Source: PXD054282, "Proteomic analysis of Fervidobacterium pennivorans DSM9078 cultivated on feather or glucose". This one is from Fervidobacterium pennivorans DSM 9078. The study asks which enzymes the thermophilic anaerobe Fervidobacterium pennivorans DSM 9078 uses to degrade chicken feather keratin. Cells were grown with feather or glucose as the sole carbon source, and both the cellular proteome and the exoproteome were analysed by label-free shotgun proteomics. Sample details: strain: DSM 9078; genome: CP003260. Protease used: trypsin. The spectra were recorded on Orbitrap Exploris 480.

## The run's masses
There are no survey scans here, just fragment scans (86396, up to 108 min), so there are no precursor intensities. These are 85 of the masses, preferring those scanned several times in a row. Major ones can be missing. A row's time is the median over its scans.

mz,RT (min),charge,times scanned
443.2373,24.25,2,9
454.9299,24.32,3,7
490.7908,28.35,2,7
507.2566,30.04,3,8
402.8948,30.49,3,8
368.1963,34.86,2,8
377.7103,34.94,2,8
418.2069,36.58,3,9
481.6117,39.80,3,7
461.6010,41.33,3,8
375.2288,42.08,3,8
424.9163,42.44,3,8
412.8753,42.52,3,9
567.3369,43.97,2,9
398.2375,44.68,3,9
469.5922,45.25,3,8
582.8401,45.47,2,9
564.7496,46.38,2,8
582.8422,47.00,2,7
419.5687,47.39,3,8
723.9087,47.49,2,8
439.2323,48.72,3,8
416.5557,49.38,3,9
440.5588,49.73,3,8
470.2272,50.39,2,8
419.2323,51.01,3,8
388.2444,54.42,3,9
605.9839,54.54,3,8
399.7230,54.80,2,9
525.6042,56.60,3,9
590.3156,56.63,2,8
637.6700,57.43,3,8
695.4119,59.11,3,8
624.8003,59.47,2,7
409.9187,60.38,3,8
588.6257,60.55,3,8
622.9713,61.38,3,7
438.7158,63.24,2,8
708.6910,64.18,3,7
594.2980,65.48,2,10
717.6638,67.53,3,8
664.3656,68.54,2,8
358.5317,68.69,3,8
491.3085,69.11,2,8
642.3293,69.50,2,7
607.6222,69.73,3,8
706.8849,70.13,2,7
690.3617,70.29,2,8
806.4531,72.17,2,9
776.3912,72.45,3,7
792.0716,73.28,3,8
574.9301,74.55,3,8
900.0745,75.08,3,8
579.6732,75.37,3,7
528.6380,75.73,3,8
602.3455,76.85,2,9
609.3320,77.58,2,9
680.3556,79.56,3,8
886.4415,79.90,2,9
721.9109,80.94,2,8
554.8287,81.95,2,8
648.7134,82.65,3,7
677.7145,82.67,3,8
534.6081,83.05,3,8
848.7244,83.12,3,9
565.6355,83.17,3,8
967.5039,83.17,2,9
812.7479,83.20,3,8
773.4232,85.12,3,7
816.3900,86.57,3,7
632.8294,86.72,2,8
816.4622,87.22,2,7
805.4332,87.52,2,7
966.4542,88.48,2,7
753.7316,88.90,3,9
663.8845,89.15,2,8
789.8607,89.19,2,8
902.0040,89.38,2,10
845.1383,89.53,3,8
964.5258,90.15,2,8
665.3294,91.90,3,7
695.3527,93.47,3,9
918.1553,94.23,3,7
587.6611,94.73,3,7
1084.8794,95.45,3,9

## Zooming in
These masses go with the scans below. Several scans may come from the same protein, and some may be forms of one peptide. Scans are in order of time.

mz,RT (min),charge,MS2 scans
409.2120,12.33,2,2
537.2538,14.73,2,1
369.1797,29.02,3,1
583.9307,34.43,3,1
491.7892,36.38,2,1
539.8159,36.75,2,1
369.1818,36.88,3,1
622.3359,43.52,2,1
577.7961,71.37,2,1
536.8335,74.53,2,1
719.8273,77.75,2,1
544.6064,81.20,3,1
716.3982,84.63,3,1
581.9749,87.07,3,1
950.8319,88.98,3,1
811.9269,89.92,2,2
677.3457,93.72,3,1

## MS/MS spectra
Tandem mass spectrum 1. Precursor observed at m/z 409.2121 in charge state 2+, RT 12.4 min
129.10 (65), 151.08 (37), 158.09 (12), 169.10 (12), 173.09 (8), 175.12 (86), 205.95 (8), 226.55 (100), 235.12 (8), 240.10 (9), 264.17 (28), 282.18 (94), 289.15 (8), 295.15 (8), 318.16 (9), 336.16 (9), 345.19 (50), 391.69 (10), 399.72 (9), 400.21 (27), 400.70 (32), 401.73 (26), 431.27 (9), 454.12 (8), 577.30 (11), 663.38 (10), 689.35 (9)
Ranked matches: unassigned

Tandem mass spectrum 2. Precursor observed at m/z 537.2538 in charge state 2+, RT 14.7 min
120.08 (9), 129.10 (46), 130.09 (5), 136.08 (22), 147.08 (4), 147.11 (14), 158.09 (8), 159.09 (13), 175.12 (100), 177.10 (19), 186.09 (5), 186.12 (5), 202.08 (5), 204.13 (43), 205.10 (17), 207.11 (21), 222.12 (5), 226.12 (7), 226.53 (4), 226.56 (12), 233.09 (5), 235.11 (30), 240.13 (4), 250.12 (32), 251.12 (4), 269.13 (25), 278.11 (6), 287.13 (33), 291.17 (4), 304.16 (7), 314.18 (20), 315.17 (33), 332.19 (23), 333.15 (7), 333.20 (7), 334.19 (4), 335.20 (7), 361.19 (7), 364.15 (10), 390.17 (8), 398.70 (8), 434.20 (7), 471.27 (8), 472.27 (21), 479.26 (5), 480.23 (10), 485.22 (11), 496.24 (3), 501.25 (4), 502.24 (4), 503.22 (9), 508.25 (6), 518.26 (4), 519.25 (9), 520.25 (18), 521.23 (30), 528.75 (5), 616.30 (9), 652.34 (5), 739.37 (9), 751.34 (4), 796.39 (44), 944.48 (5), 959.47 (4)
Ranked matches:
1) NYGSYKGER (confidence 99%)
From: Glycoamylase-like domain-containing protein (Ferpe_0807, H9UBN0)
Identified fragments:
- imm Y, 136.08
- y1-NH3+, 158.09
- y1+, 175.12
- a2+, 250.12
- b2+, 278.11
- y2-NH3+, 287.13
- y2+, 304.16
- int(KGE), 315.17
- y3+, 361.19
- y7++, 398.70
- y4-H2O+, 471.27
- y8++, 480.23
- precursor-NH3++, 528.75
- y5+, 652.34
- y6+, 739.37
- y7+, 796.39
- y8+, 959.47

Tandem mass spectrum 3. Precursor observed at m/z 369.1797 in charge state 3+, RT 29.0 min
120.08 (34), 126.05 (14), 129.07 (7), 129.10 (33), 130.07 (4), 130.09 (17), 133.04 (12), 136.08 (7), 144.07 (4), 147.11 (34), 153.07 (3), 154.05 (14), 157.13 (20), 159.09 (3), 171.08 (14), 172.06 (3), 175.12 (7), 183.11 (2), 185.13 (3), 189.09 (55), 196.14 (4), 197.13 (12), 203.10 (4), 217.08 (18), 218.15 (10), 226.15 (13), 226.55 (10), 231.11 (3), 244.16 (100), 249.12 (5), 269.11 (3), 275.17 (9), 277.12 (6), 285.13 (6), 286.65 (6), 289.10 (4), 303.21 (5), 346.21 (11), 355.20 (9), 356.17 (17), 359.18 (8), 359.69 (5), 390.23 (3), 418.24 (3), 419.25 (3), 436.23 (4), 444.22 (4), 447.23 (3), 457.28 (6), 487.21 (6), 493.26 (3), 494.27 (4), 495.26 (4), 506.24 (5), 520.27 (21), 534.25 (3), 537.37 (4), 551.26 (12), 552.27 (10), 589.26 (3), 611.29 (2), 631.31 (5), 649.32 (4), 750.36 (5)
Ranked matches:
1) AFHMIC[Carbamidomethyl]AGAK (confidence 99%)
From: 4-hydroxy-tetrahydrodipicolinate synthase (dapA, H9UAA9)
Identified fragments:
- imm F, 120.08
- y1-H2O+, 129.10
- y1-NH3+, 130.09
- imm C(cam), 133.04
- y1+, 147.11
- y2+, 218.15
- y3+, 275.17
- int(C[Carbamidomethyl]AG), 289.10
- y4+, 346.21
- b3+, 356.17
- y8++, 444.22
- b4+, 487.21
- y5+, 506.24
- y7+, 750.36

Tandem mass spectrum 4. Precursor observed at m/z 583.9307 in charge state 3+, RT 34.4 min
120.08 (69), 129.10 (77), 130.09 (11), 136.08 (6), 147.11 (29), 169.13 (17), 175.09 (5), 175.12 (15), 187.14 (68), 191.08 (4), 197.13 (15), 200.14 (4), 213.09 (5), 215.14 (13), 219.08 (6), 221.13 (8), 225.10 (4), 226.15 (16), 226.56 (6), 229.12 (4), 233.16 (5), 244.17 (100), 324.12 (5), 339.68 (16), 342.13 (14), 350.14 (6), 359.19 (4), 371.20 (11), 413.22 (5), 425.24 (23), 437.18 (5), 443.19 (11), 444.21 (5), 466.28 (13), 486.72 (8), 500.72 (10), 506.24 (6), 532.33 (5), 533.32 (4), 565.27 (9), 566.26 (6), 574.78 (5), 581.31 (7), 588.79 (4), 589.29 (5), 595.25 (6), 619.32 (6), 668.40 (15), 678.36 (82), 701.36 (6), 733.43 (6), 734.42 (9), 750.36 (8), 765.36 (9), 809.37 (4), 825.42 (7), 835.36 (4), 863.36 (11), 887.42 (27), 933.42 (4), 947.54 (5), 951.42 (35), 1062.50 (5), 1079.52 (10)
Compared with scan 3, the neutral mass is about 644.25 Da heavier. Shared peaks include that scan's y1+, y5+, y7+ and y8++.
Ranked matches:
1) SGNDDRAFHMIC[Carbamidomethyl]AGAK (confidence 90%)
From: 4-hydroxy-tetrahydrodipicolinate synthase (dapA, H9UAA9)
Identified fragments:
- imm F, 120.08
- y1-H2O+, 129.10
- y1-NH3+, 130.09
- y1+, 147.11
- y2-H2O+, 200.14
- y8++, 444.21
- b9++, 500.72
- y5+, 506.24
- y6+, 619.32
- y7+, 750.36
- b8+, 863.36
- y8+, 887.42

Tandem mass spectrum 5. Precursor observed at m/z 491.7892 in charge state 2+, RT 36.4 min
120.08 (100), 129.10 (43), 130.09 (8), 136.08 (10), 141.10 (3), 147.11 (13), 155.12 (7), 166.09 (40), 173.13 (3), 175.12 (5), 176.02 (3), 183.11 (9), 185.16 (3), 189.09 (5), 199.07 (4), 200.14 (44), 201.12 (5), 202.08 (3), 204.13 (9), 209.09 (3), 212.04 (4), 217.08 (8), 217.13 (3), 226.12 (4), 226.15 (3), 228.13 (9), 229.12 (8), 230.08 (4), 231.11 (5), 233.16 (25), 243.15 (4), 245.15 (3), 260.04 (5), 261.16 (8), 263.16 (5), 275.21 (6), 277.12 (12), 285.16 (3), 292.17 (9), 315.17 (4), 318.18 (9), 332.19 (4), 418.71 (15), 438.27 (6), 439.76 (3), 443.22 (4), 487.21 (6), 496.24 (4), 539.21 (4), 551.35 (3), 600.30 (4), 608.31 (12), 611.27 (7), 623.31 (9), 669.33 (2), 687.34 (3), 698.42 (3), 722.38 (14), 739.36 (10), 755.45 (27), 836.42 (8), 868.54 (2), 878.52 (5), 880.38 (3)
Ranked matches:
1) NLGFIYKK (confidence 99%)
From: Glycoamylase-like domain-containing protein (Ferpe_0807, H9UBN0)
Identified fragments:
- imm F, 120.08
- y1-H2O+, 129.10
- y1-NH3+, 130.09
- imm Y, 136.08
- y1+, 147.11
- a2+, 200.14
- b2+, 228.13
- y2+, 275.21
- b3+, 285.16
- int(LGF), 318.18
- y3+, 438.27
- y4+, 551.35
- y5+, 698.42
- y6+, 755.45

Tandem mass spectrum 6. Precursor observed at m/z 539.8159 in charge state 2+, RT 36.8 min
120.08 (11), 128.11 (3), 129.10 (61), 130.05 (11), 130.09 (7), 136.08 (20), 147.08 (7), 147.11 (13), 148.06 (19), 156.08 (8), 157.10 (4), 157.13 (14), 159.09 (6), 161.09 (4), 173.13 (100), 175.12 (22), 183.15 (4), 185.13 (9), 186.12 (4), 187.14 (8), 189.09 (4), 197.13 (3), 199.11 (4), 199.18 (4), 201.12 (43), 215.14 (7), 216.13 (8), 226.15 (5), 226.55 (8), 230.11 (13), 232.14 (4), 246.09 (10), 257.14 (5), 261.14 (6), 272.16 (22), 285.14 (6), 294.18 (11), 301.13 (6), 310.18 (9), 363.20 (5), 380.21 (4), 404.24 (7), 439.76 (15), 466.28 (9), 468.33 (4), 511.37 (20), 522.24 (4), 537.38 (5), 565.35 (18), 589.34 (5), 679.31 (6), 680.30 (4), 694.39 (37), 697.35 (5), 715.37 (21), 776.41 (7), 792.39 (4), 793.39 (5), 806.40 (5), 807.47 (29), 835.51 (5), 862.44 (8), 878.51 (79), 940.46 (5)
Ranked matches:
1) SIALEVYKR (confidence 99%)
From: Uncharacterized protein (Ferpe_0929, H9UBZ7)
Identified fragments:
- imm Y, 136.08
- int(IA-CO), 157.13
- a2+, 173.13
- y1+, 175.12
- int(IA), 185.13
- b2+, 201.12
- b3+, 272.16
- y6++, 404.24
- y7++, 439.76
- y3+, 466.28
- y4+, 565.35
- y5+, 694.39
- y6+, 807.47
- y7+, 878.51

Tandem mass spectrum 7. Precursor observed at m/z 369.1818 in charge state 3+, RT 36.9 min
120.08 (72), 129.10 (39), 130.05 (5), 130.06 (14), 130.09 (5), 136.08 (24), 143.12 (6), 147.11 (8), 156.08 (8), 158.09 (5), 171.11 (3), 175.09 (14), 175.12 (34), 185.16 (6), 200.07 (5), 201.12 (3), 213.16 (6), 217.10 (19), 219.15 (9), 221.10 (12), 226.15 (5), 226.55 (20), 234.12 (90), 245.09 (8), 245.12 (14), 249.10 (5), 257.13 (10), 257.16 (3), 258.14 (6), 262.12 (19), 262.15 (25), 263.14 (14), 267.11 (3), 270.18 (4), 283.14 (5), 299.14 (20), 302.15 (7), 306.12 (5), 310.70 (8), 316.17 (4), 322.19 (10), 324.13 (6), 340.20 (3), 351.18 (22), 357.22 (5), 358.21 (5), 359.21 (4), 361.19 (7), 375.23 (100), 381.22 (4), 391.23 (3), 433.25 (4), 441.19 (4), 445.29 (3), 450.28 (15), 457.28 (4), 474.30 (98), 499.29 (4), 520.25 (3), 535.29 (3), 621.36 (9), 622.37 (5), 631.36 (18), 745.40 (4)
Ranked matches: unknown

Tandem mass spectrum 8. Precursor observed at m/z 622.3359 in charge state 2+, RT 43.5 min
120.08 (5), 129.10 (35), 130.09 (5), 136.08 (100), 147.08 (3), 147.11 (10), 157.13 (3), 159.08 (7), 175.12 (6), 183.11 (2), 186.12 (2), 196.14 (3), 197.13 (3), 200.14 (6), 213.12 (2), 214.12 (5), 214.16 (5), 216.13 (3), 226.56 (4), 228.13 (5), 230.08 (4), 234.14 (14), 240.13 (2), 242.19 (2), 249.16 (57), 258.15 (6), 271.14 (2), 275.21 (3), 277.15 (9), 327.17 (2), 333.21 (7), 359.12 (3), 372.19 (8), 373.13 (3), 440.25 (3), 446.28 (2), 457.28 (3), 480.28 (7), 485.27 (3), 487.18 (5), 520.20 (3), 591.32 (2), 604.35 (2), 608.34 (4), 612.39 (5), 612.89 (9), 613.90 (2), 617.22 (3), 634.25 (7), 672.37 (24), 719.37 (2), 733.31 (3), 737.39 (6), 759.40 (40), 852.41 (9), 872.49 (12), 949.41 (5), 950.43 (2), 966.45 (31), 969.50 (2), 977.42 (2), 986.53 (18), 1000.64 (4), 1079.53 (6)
Ranked matches:
1) TGVNISPETVAR (confidence 99%)
From: 4-hydroxy-tetrahydrodipicolinate synthase (dapA, H9UAA9)
Identified fragments:
- b2+, 159.08
- y1+, 175.12
- b3-H2O+, 240.13
- b3+, 258.15
- int(GVN), 271.14
- b4+, 372.19
- y4+, 446.28
- a5+, 457.28
- b5+, 485.27
- y6+, 672.37
- y7+, 759.40
- y8+, 872.49
- y9-NH3+, 969.50
- y9+, 986.53
Apparently also in the isolation window: YLNDEQFVSK/2 at m/z 621.80, with y1+ 147.11, y2+ 234.14, b2+ 277.15, y3+ 333.21, y4+ 480.28, y5+ 608.34, y6+ 737.39, y7+ 852.41, y8+ 966.45, y9+ 1079.53

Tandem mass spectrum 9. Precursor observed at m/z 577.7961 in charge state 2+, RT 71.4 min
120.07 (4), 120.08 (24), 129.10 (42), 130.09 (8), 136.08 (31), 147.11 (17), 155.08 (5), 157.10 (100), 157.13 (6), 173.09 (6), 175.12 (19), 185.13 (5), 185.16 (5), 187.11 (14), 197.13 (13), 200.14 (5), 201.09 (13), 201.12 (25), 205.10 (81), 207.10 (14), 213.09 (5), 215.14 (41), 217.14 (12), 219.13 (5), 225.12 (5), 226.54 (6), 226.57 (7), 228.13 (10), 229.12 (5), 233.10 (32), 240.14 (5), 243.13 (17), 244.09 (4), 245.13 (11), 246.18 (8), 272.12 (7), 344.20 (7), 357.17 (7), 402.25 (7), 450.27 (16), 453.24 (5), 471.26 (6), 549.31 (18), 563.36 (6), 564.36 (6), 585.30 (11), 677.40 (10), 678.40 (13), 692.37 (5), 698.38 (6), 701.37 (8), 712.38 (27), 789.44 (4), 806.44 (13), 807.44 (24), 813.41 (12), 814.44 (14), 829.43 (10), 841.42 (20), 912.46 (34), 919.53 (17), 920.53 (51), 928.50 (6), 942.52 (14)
Ranked matches:
1) ELAEYFNIR (confidence 99%)
From: Uncharacterized protein (Ferpe_0929, H9UBZ7)
Identified fragments:
- imm F, 120.08
- imm Y, 136.08
- y1+, 175.12
- a2+, 215.14
- b2-H2O+, 225.12
- b2+, 243.13
- y3+, 402.25
- y4+, 549.31
- y5+, 712.38
- y6+, 841.42
- y7+, 912.46
Apparently also in the isolation window: TMLENIGFVK/2 at m/z 576.31, with y1+ 147.11, b2+ 233.10, y2+ 246.18, y4+ 450.27, y5+ 563.36, y6+ 677.40, y7+ 806.44, y8+ 919.53

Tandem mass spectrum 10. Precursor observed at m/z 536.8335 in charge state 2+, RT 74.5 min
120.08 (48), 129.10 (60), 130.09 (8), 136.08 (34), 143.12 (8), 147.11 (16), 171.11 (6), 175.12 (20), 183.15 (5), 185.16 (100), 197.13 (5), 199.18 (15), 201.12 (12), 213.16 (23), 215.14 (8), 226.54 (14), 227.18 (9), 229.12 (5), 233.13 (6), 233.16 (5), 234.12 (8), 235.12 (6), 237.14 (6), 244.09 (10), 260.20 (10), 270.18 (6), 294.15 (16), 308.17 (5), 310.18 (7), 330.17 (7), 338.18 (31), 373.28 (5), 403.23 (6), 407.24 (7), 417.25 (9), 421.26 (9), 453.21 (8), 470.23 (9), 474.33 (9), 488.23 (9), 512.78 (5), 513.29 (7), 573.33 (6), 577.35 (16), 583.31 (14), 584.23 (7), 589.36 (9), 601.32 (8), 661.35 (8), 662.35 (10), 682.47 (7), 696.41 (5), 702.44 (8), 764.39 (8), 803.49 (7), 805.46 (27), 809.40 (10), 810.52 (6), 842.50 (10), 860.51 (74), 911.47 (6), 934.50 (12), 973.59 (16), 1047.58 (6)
Ranked matches:
1) VLGTLDTILK (confidence 99%)
From: Glycoamylase-like domain-containing protein (Ferpe_0807, H9UBN0)
Identified fragments:
- y1-H2O+, 129.10
- y1-NH3+, 130.09
- y1+, 147.11
- a2+, 185.16
- b2+, 213.16
- y2+, 260.20
- b3+, 270.18
- int(TLD), 330.17
- y3+, 373.28
- y4+, 474.33
- y5+, 589.36
- y6+, 702.44
- y7+, 803.49
- y8-H2O+, 842.50
- y8+, 860.51
- y9+, 973.59

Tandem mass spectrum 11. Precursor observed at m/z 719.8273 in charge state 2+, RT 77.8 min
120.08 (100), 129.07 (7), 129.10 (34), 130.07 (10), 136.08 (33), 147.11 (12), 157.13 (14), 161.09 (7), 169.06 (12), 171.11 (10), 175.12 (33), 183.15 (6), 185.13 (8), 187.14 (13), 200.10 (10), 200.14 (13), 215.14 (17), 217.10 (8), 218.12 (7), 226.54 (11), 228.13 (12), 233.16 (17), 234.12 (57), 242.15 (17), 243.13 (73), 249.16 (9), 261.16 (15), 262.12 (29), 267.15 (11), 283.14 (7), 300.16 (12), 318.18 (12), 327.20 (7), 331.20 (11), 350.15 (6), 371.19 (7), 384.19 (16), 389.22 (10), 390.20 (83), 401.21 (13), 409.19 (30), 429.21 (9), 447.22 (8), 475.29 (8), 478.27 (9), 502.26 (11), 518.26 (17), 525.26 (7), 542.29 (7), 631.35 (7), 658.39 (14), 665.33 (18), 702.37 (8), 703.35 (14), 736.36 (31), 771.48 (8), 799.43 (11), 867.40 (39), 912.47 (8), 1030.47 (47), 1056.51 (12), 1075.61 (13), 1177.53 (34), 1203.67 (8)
Ranked matches:
1) NFFYMAYTPER (confidence 99%)
From: Glycoamylase-like domain-containing protein (Ferpe_0807, H9UBN0)
Identified fragments:
- imm F, 120.08
- imm Y, 136.08
- y1+, 175.12
- a2+, 234.12
- b2+, 262.12
- y3-NH3+, 384.19
- y3+, 401.21
- b3+, 409.19
- y4+, 502.26
- y5+, 665.33
- y6+, 736.36
- y7+, 867.40
- y8+, 1030.47
- y9+, 1177.53

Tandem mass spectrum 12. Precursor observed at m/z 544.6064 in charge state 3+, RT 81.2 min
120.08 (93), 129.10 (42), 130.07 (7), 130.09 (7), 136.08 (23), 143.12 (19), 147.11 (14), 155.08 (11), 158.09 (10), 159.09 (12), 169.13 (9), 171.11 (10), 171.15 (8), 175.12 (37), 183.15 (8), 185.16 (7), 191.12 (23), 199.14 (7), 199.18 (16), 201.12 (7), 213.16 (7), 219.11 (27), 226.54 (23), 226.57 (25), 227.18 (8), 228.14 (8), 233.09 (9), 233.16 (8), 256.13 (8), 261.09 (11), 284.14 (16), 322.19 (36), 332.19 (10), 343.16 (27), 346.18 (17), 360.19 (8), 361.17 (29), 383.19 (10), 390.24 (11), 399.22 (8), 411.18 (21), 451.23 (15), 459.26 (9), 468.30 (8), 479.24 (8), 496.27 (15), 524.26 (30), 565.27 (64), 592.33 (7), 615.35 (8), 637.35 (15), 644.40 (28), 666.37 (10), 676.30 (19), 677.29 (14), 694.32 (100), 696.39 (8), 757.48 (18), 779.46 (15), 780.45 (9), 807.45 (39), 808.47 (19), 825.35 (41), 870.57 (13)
Ranked matches:
1) AAMHLLGLMENEFR (confidence 99%)
From: 4-hydroxy-tetrahydrodipicolinate synthase (dapA, H9UAA9)
Identified fragments:
- imm F, 120.08
- int(LG-CO), 143.12
- y1-NH3+, 158.09
- int(LG), 171.11
- y1+, 175.12
- int(LL-CO), 199.18
- int(LL), 227.18
- int(ME-CO), 233.09
- int(ME), 261.09
- y2+, 322.19
- a4+, 383.19
- b4+, 411.18
- y3+, 451.23
- a5+, 496.27
- b5+, 524.26
- y4+, 565.27
- b6+, 637.35
- y5-H2O+, 676.30
- y5-NH3+, 677.29
- a8+, 779.46
- b8+, 807.45
- y6+, 825.35
Apparently also in the isolation window: FALIVVEAVK/2 at m/z 544.84, with y1+ 147.11, b2+ 219.11, b3+ 332.19, y6+ 644.40, y7+ 757.48, y8+ 870.57

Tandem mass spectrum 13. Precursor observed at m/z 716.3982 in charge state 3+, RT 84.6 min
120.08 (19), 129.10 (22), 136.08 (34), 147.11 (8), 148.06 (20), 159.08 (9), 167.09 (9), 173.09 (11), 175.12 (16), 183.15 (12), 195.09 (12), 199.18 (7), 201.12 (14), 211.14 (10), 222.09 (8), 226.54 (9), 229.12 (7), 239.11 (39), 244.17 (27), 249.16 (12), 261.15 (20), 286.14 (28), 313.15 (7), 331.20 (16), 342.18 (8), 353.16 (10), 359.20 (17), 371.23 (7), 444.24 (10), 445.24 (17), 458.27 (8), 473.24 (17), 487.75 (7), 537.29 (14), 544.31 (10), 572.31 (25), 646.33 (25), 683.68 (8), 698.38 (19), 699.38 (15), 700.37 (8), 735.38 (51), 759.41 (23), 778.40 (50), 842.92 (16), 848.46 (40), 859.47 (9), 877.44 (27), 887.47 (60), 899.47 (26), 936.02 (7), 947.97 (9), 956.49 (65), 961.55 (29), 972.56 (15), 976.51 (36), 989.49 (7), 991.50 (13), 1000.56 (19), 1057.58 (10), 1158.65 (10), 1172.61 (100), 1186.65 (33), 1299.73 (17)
Ranked matches:
1) YLSERLDVPIIIYNVPSR (confidence 99%)
From: 4-hydroxy-tetrahydrodipicolinate synthase (dapA, H9UAA9)
Identified fragments:
- imm Y, 136.08
- y1+, 175.12
- a2+, 249.16
- y3-NH3+, 342.18
- y3+, 359.20
- y4+, 458.27
- b9++, 537.29
- y5+, 572.31
- y6+, 735.38
- y7+, 848.46
- b7+, 877.44
- y16++, 936.02
- y8+, 961.55
- b8+, 976.51
- a10+, 1158.65
- b10+, 1186.65
- b11+, 1299.73

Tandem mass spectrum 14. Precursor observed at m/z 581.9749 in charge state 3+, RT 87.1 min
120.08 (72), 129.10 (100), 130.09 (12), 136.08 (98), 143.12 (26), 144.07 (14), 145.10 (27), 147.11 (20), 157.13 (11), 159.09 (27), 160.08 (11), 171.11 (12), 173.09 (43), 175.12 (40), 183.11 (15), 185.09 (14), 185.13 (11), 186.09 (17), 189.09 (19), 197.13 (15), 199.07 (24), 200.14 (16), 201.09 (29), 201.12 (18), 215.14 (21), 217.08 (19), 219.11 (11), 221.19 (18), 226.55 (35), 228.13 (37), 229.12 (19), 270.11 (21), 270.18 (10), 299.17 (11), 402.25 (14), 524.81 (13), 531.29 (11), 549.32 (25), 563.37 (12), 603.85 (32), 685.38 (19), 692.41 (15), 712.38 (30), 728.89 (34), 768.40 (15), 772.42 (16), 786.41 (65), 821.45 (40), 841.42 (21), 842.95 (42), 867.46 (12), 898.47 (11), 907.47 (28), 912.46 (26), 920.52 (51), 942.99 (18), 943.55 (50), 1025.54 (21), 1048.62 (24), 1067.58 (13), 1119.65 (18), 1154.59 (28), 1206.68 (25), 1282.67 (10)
Relative to scan 9, the neutral mass is about 589.33 Da heavier. The peaks in common include that scan's y1+, y3+, y4+, y5+, y6+ and y7+.
Ranked matches:
1) INAYKELAEYFNIR (confidence 99%)
From: Uncharacterized protein (Ferpe_0929, H9UBZ7)
Identified fragments:
- imm F, 120.08
- imm Y, 136.08
- y1+, 175.12
- a2+, 200.14
- b2+, 228.13
- b3+, 299.17
- y3+, 402.25
- y4+, 549.32
- y5+, 712.38
- y6+, 841.42
- y7+, 912.46
- y8+, 1025.54
- y9+, 1154.59
- y10+, 1282.67

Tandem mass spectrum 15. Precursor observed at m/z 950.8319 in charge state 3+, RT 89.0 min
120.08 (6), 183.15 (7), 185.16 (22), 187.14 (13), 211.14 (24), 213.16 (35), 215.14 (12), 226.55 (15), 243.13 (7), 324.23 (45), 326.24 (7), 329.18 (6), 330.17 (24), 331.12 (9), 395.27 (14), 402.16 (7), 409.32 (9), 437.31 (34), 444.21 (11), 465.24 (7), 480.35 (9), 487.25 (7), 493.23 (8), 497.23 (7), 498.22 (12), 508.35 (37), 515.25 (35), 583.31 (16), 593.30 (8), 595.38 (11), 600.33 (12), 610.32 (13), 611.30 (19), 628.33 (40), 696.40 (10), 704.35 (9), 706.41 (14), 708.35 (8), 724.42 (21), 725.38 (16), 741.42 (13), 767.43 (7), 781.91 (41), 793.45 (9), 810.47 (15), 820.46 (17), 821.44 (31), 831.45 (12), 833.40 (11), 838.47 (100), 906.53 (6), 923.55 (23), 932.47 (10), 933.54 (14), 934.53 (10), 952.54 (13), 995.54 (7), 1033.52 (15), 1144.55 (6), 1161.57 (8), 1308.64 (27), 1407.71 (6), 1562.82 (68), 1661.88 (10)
Ranked matches: unassigned
A peptide near this m/z would explain some peaks: TLDYVFQTVESNINEK/2 at m/z 950.47, with b2+ 215.14, b3+ 330.17, b4+ 493.23, y6+ 704.35, y7+ 833.40, y8+ 932.47, y9+ 1033.52, y10+ 1161.57, y11+ 1308.64, y12+ 1407.71

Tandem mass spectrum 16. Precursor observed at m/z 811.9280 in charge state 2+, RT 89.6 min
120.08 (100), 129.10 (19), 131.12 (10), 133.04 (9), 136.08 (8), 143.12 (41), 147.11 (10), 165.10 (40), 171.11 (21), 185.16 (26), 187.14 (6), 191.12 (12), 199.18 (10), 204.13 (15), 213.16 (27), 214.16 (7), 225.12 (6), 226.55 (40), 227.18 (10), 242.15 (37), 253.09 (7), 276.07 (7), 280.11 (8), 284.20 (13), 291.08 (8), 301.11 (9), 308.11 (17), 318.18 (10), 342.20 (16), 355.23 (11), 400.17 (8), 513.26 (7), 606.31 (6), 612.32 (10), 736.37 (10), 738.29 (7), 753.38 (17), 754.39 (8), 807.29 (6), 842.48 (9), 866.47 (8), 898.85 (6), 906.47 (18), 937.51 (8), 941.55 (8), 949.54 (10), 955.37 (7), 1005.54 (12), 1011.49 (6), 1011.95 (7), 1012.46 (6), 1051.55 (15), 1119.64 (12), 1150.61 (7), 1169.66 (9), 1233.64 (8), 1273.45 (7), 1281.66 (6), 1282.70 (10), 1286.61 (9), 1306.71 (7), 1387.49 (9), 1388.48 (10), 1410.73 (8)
Ranked matches:
1) IVEMVNAIFSGDISK (confidence 99%)
From: 4-hydroxy-tetrahydrodipicolinate synthase (dapA, H9UAA9)
Identified fragments:
- imm F, 120.08
- y1-H2O+, 129.10
- y1+, 147.11
- a2+, 185.16
- b2+, 213.16
- b3+, 342.20
- y6+, 606.31
- y7+, 753.38
- y8+, 866.47
- y9+, 937.51
- y10+, 1051.55
- y11+, 1150.61
- y12+, 1281.66
Apparently also in the isolation window: GILQLLLASHDGDC[Carbamidomethyl]TTC[Carbamidomethyl]EMNGK/3 at m/z 811.71, with b2+ 171.11, y2+ 204.13, b3+ 284.20, y3+ 318.18, y6+ 738.29, y12+ 1387.49

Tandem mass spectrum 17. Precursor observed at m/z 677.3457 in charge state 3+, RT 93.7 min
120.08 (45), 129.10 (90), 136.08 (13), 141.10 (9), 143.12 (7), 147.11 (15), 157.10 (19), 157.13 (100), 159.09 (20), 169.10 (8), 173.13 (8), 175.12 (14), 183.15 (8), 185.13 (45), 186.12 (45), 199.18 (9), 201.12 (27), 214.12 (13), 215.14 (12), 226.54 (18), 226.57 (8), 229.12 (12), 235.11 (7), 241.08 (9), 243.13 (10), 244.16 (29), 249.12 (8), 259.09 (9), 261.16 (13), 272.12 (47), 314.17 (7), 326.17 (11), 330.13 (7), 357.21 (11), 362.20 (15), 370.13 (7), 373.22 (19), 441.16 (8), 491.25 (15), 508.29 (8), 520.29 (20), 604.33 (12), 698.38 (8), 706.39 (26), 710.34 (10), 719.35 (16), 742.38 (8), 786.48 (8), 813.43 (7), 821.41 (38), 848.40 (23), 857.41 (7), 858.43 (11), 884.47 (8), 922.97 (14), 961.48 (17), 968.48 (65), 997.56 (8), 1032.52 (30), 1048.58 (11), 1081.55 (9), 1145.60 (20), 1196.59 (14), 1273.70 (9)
Ranked matches: no confident match
A peptide near this m/z would explain some peaks: ALEEEALKIAIEDIETNK/3 at m/z 677.03, with y1+ 147.11, b2+ 185.13, y2+ 261.16, b3+ 314.17, y3+ 362.20, y4+ 491.25, y5+ 604.33, y6+ 719.35, y7+ 848.40, b8+ 884.47, y8+ 961.48, b9+ 997.56, y9+ 1032.52, y10+ 1145.60, y11+ 1273.70

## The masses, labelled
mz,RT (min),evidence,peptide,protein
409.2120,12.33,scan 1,no label,-
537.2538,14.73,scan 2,NYGSYKGER,Glycoamylase-like domain-containing protein (H9UBN0)
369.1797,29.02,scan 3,AFHMIC[Carbamidomethyl]AGAK,dapA
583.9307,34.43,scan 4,SGNDDRAFHMIC[Carbamidomethyl]AGAK,dapA
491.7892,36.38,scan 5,NLGFIYKK,Glycoamylase-like domain-containing protein (H9UBN0)
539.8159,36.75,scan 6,SIALEVYKR,Uncharacterized protein (H9UBZ7)
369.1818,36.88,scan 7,no label,-
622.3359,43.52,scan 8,TGVNISPETVAR,dapA
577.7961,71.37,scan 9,ELAEYFNIR,Uncharacterized protein (H9UBZ7)
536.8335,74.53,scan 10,VLGTLDTILK,Glycoamylase-like domain-containing protein (H9UBN0)
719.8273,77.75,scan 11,NFFYMAYTPER,Glycoamylase-like domain-containing protein (H9UBN0)
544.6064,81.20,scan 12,AAMHLLGLMENEFR,dapA
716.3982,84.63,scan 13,YLSERLDVPIIIYNVPSR,dapA
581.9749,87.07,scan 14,INAYKELAEYFNIR,Uncharacterized protein (H9UBZ7)
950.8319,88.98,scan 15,no label,-
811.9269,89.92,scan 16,IVEMVNAIFSGDISK,dapA
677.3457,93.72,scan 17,no label,-

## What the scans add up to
- Scans 2, 5, 10 and 11: 4 peptides of Glycoamylase-like domain-containing protein (Ferpe_0807, H9UBN0). These scans cover residues 96-105, 175-185, 225-233 and 413-420 of its 420 residues.
- Scans 3, 4, 8, 12, 13 and 16: 6 peptides of 4-hydroxy-tetrahydrodipicolinate synthase (dapA, H9UAA9). These scans cover residues 129-158, 195-210, 224-238 and 264-277 of its 302 residues.
- Scans 6, 9 and 14: 3 peptides of Uncharacterized protein (Ferpe_0929, H9UBZ7). These scans cover residues 95-108 and 133-141 of its 218 residues.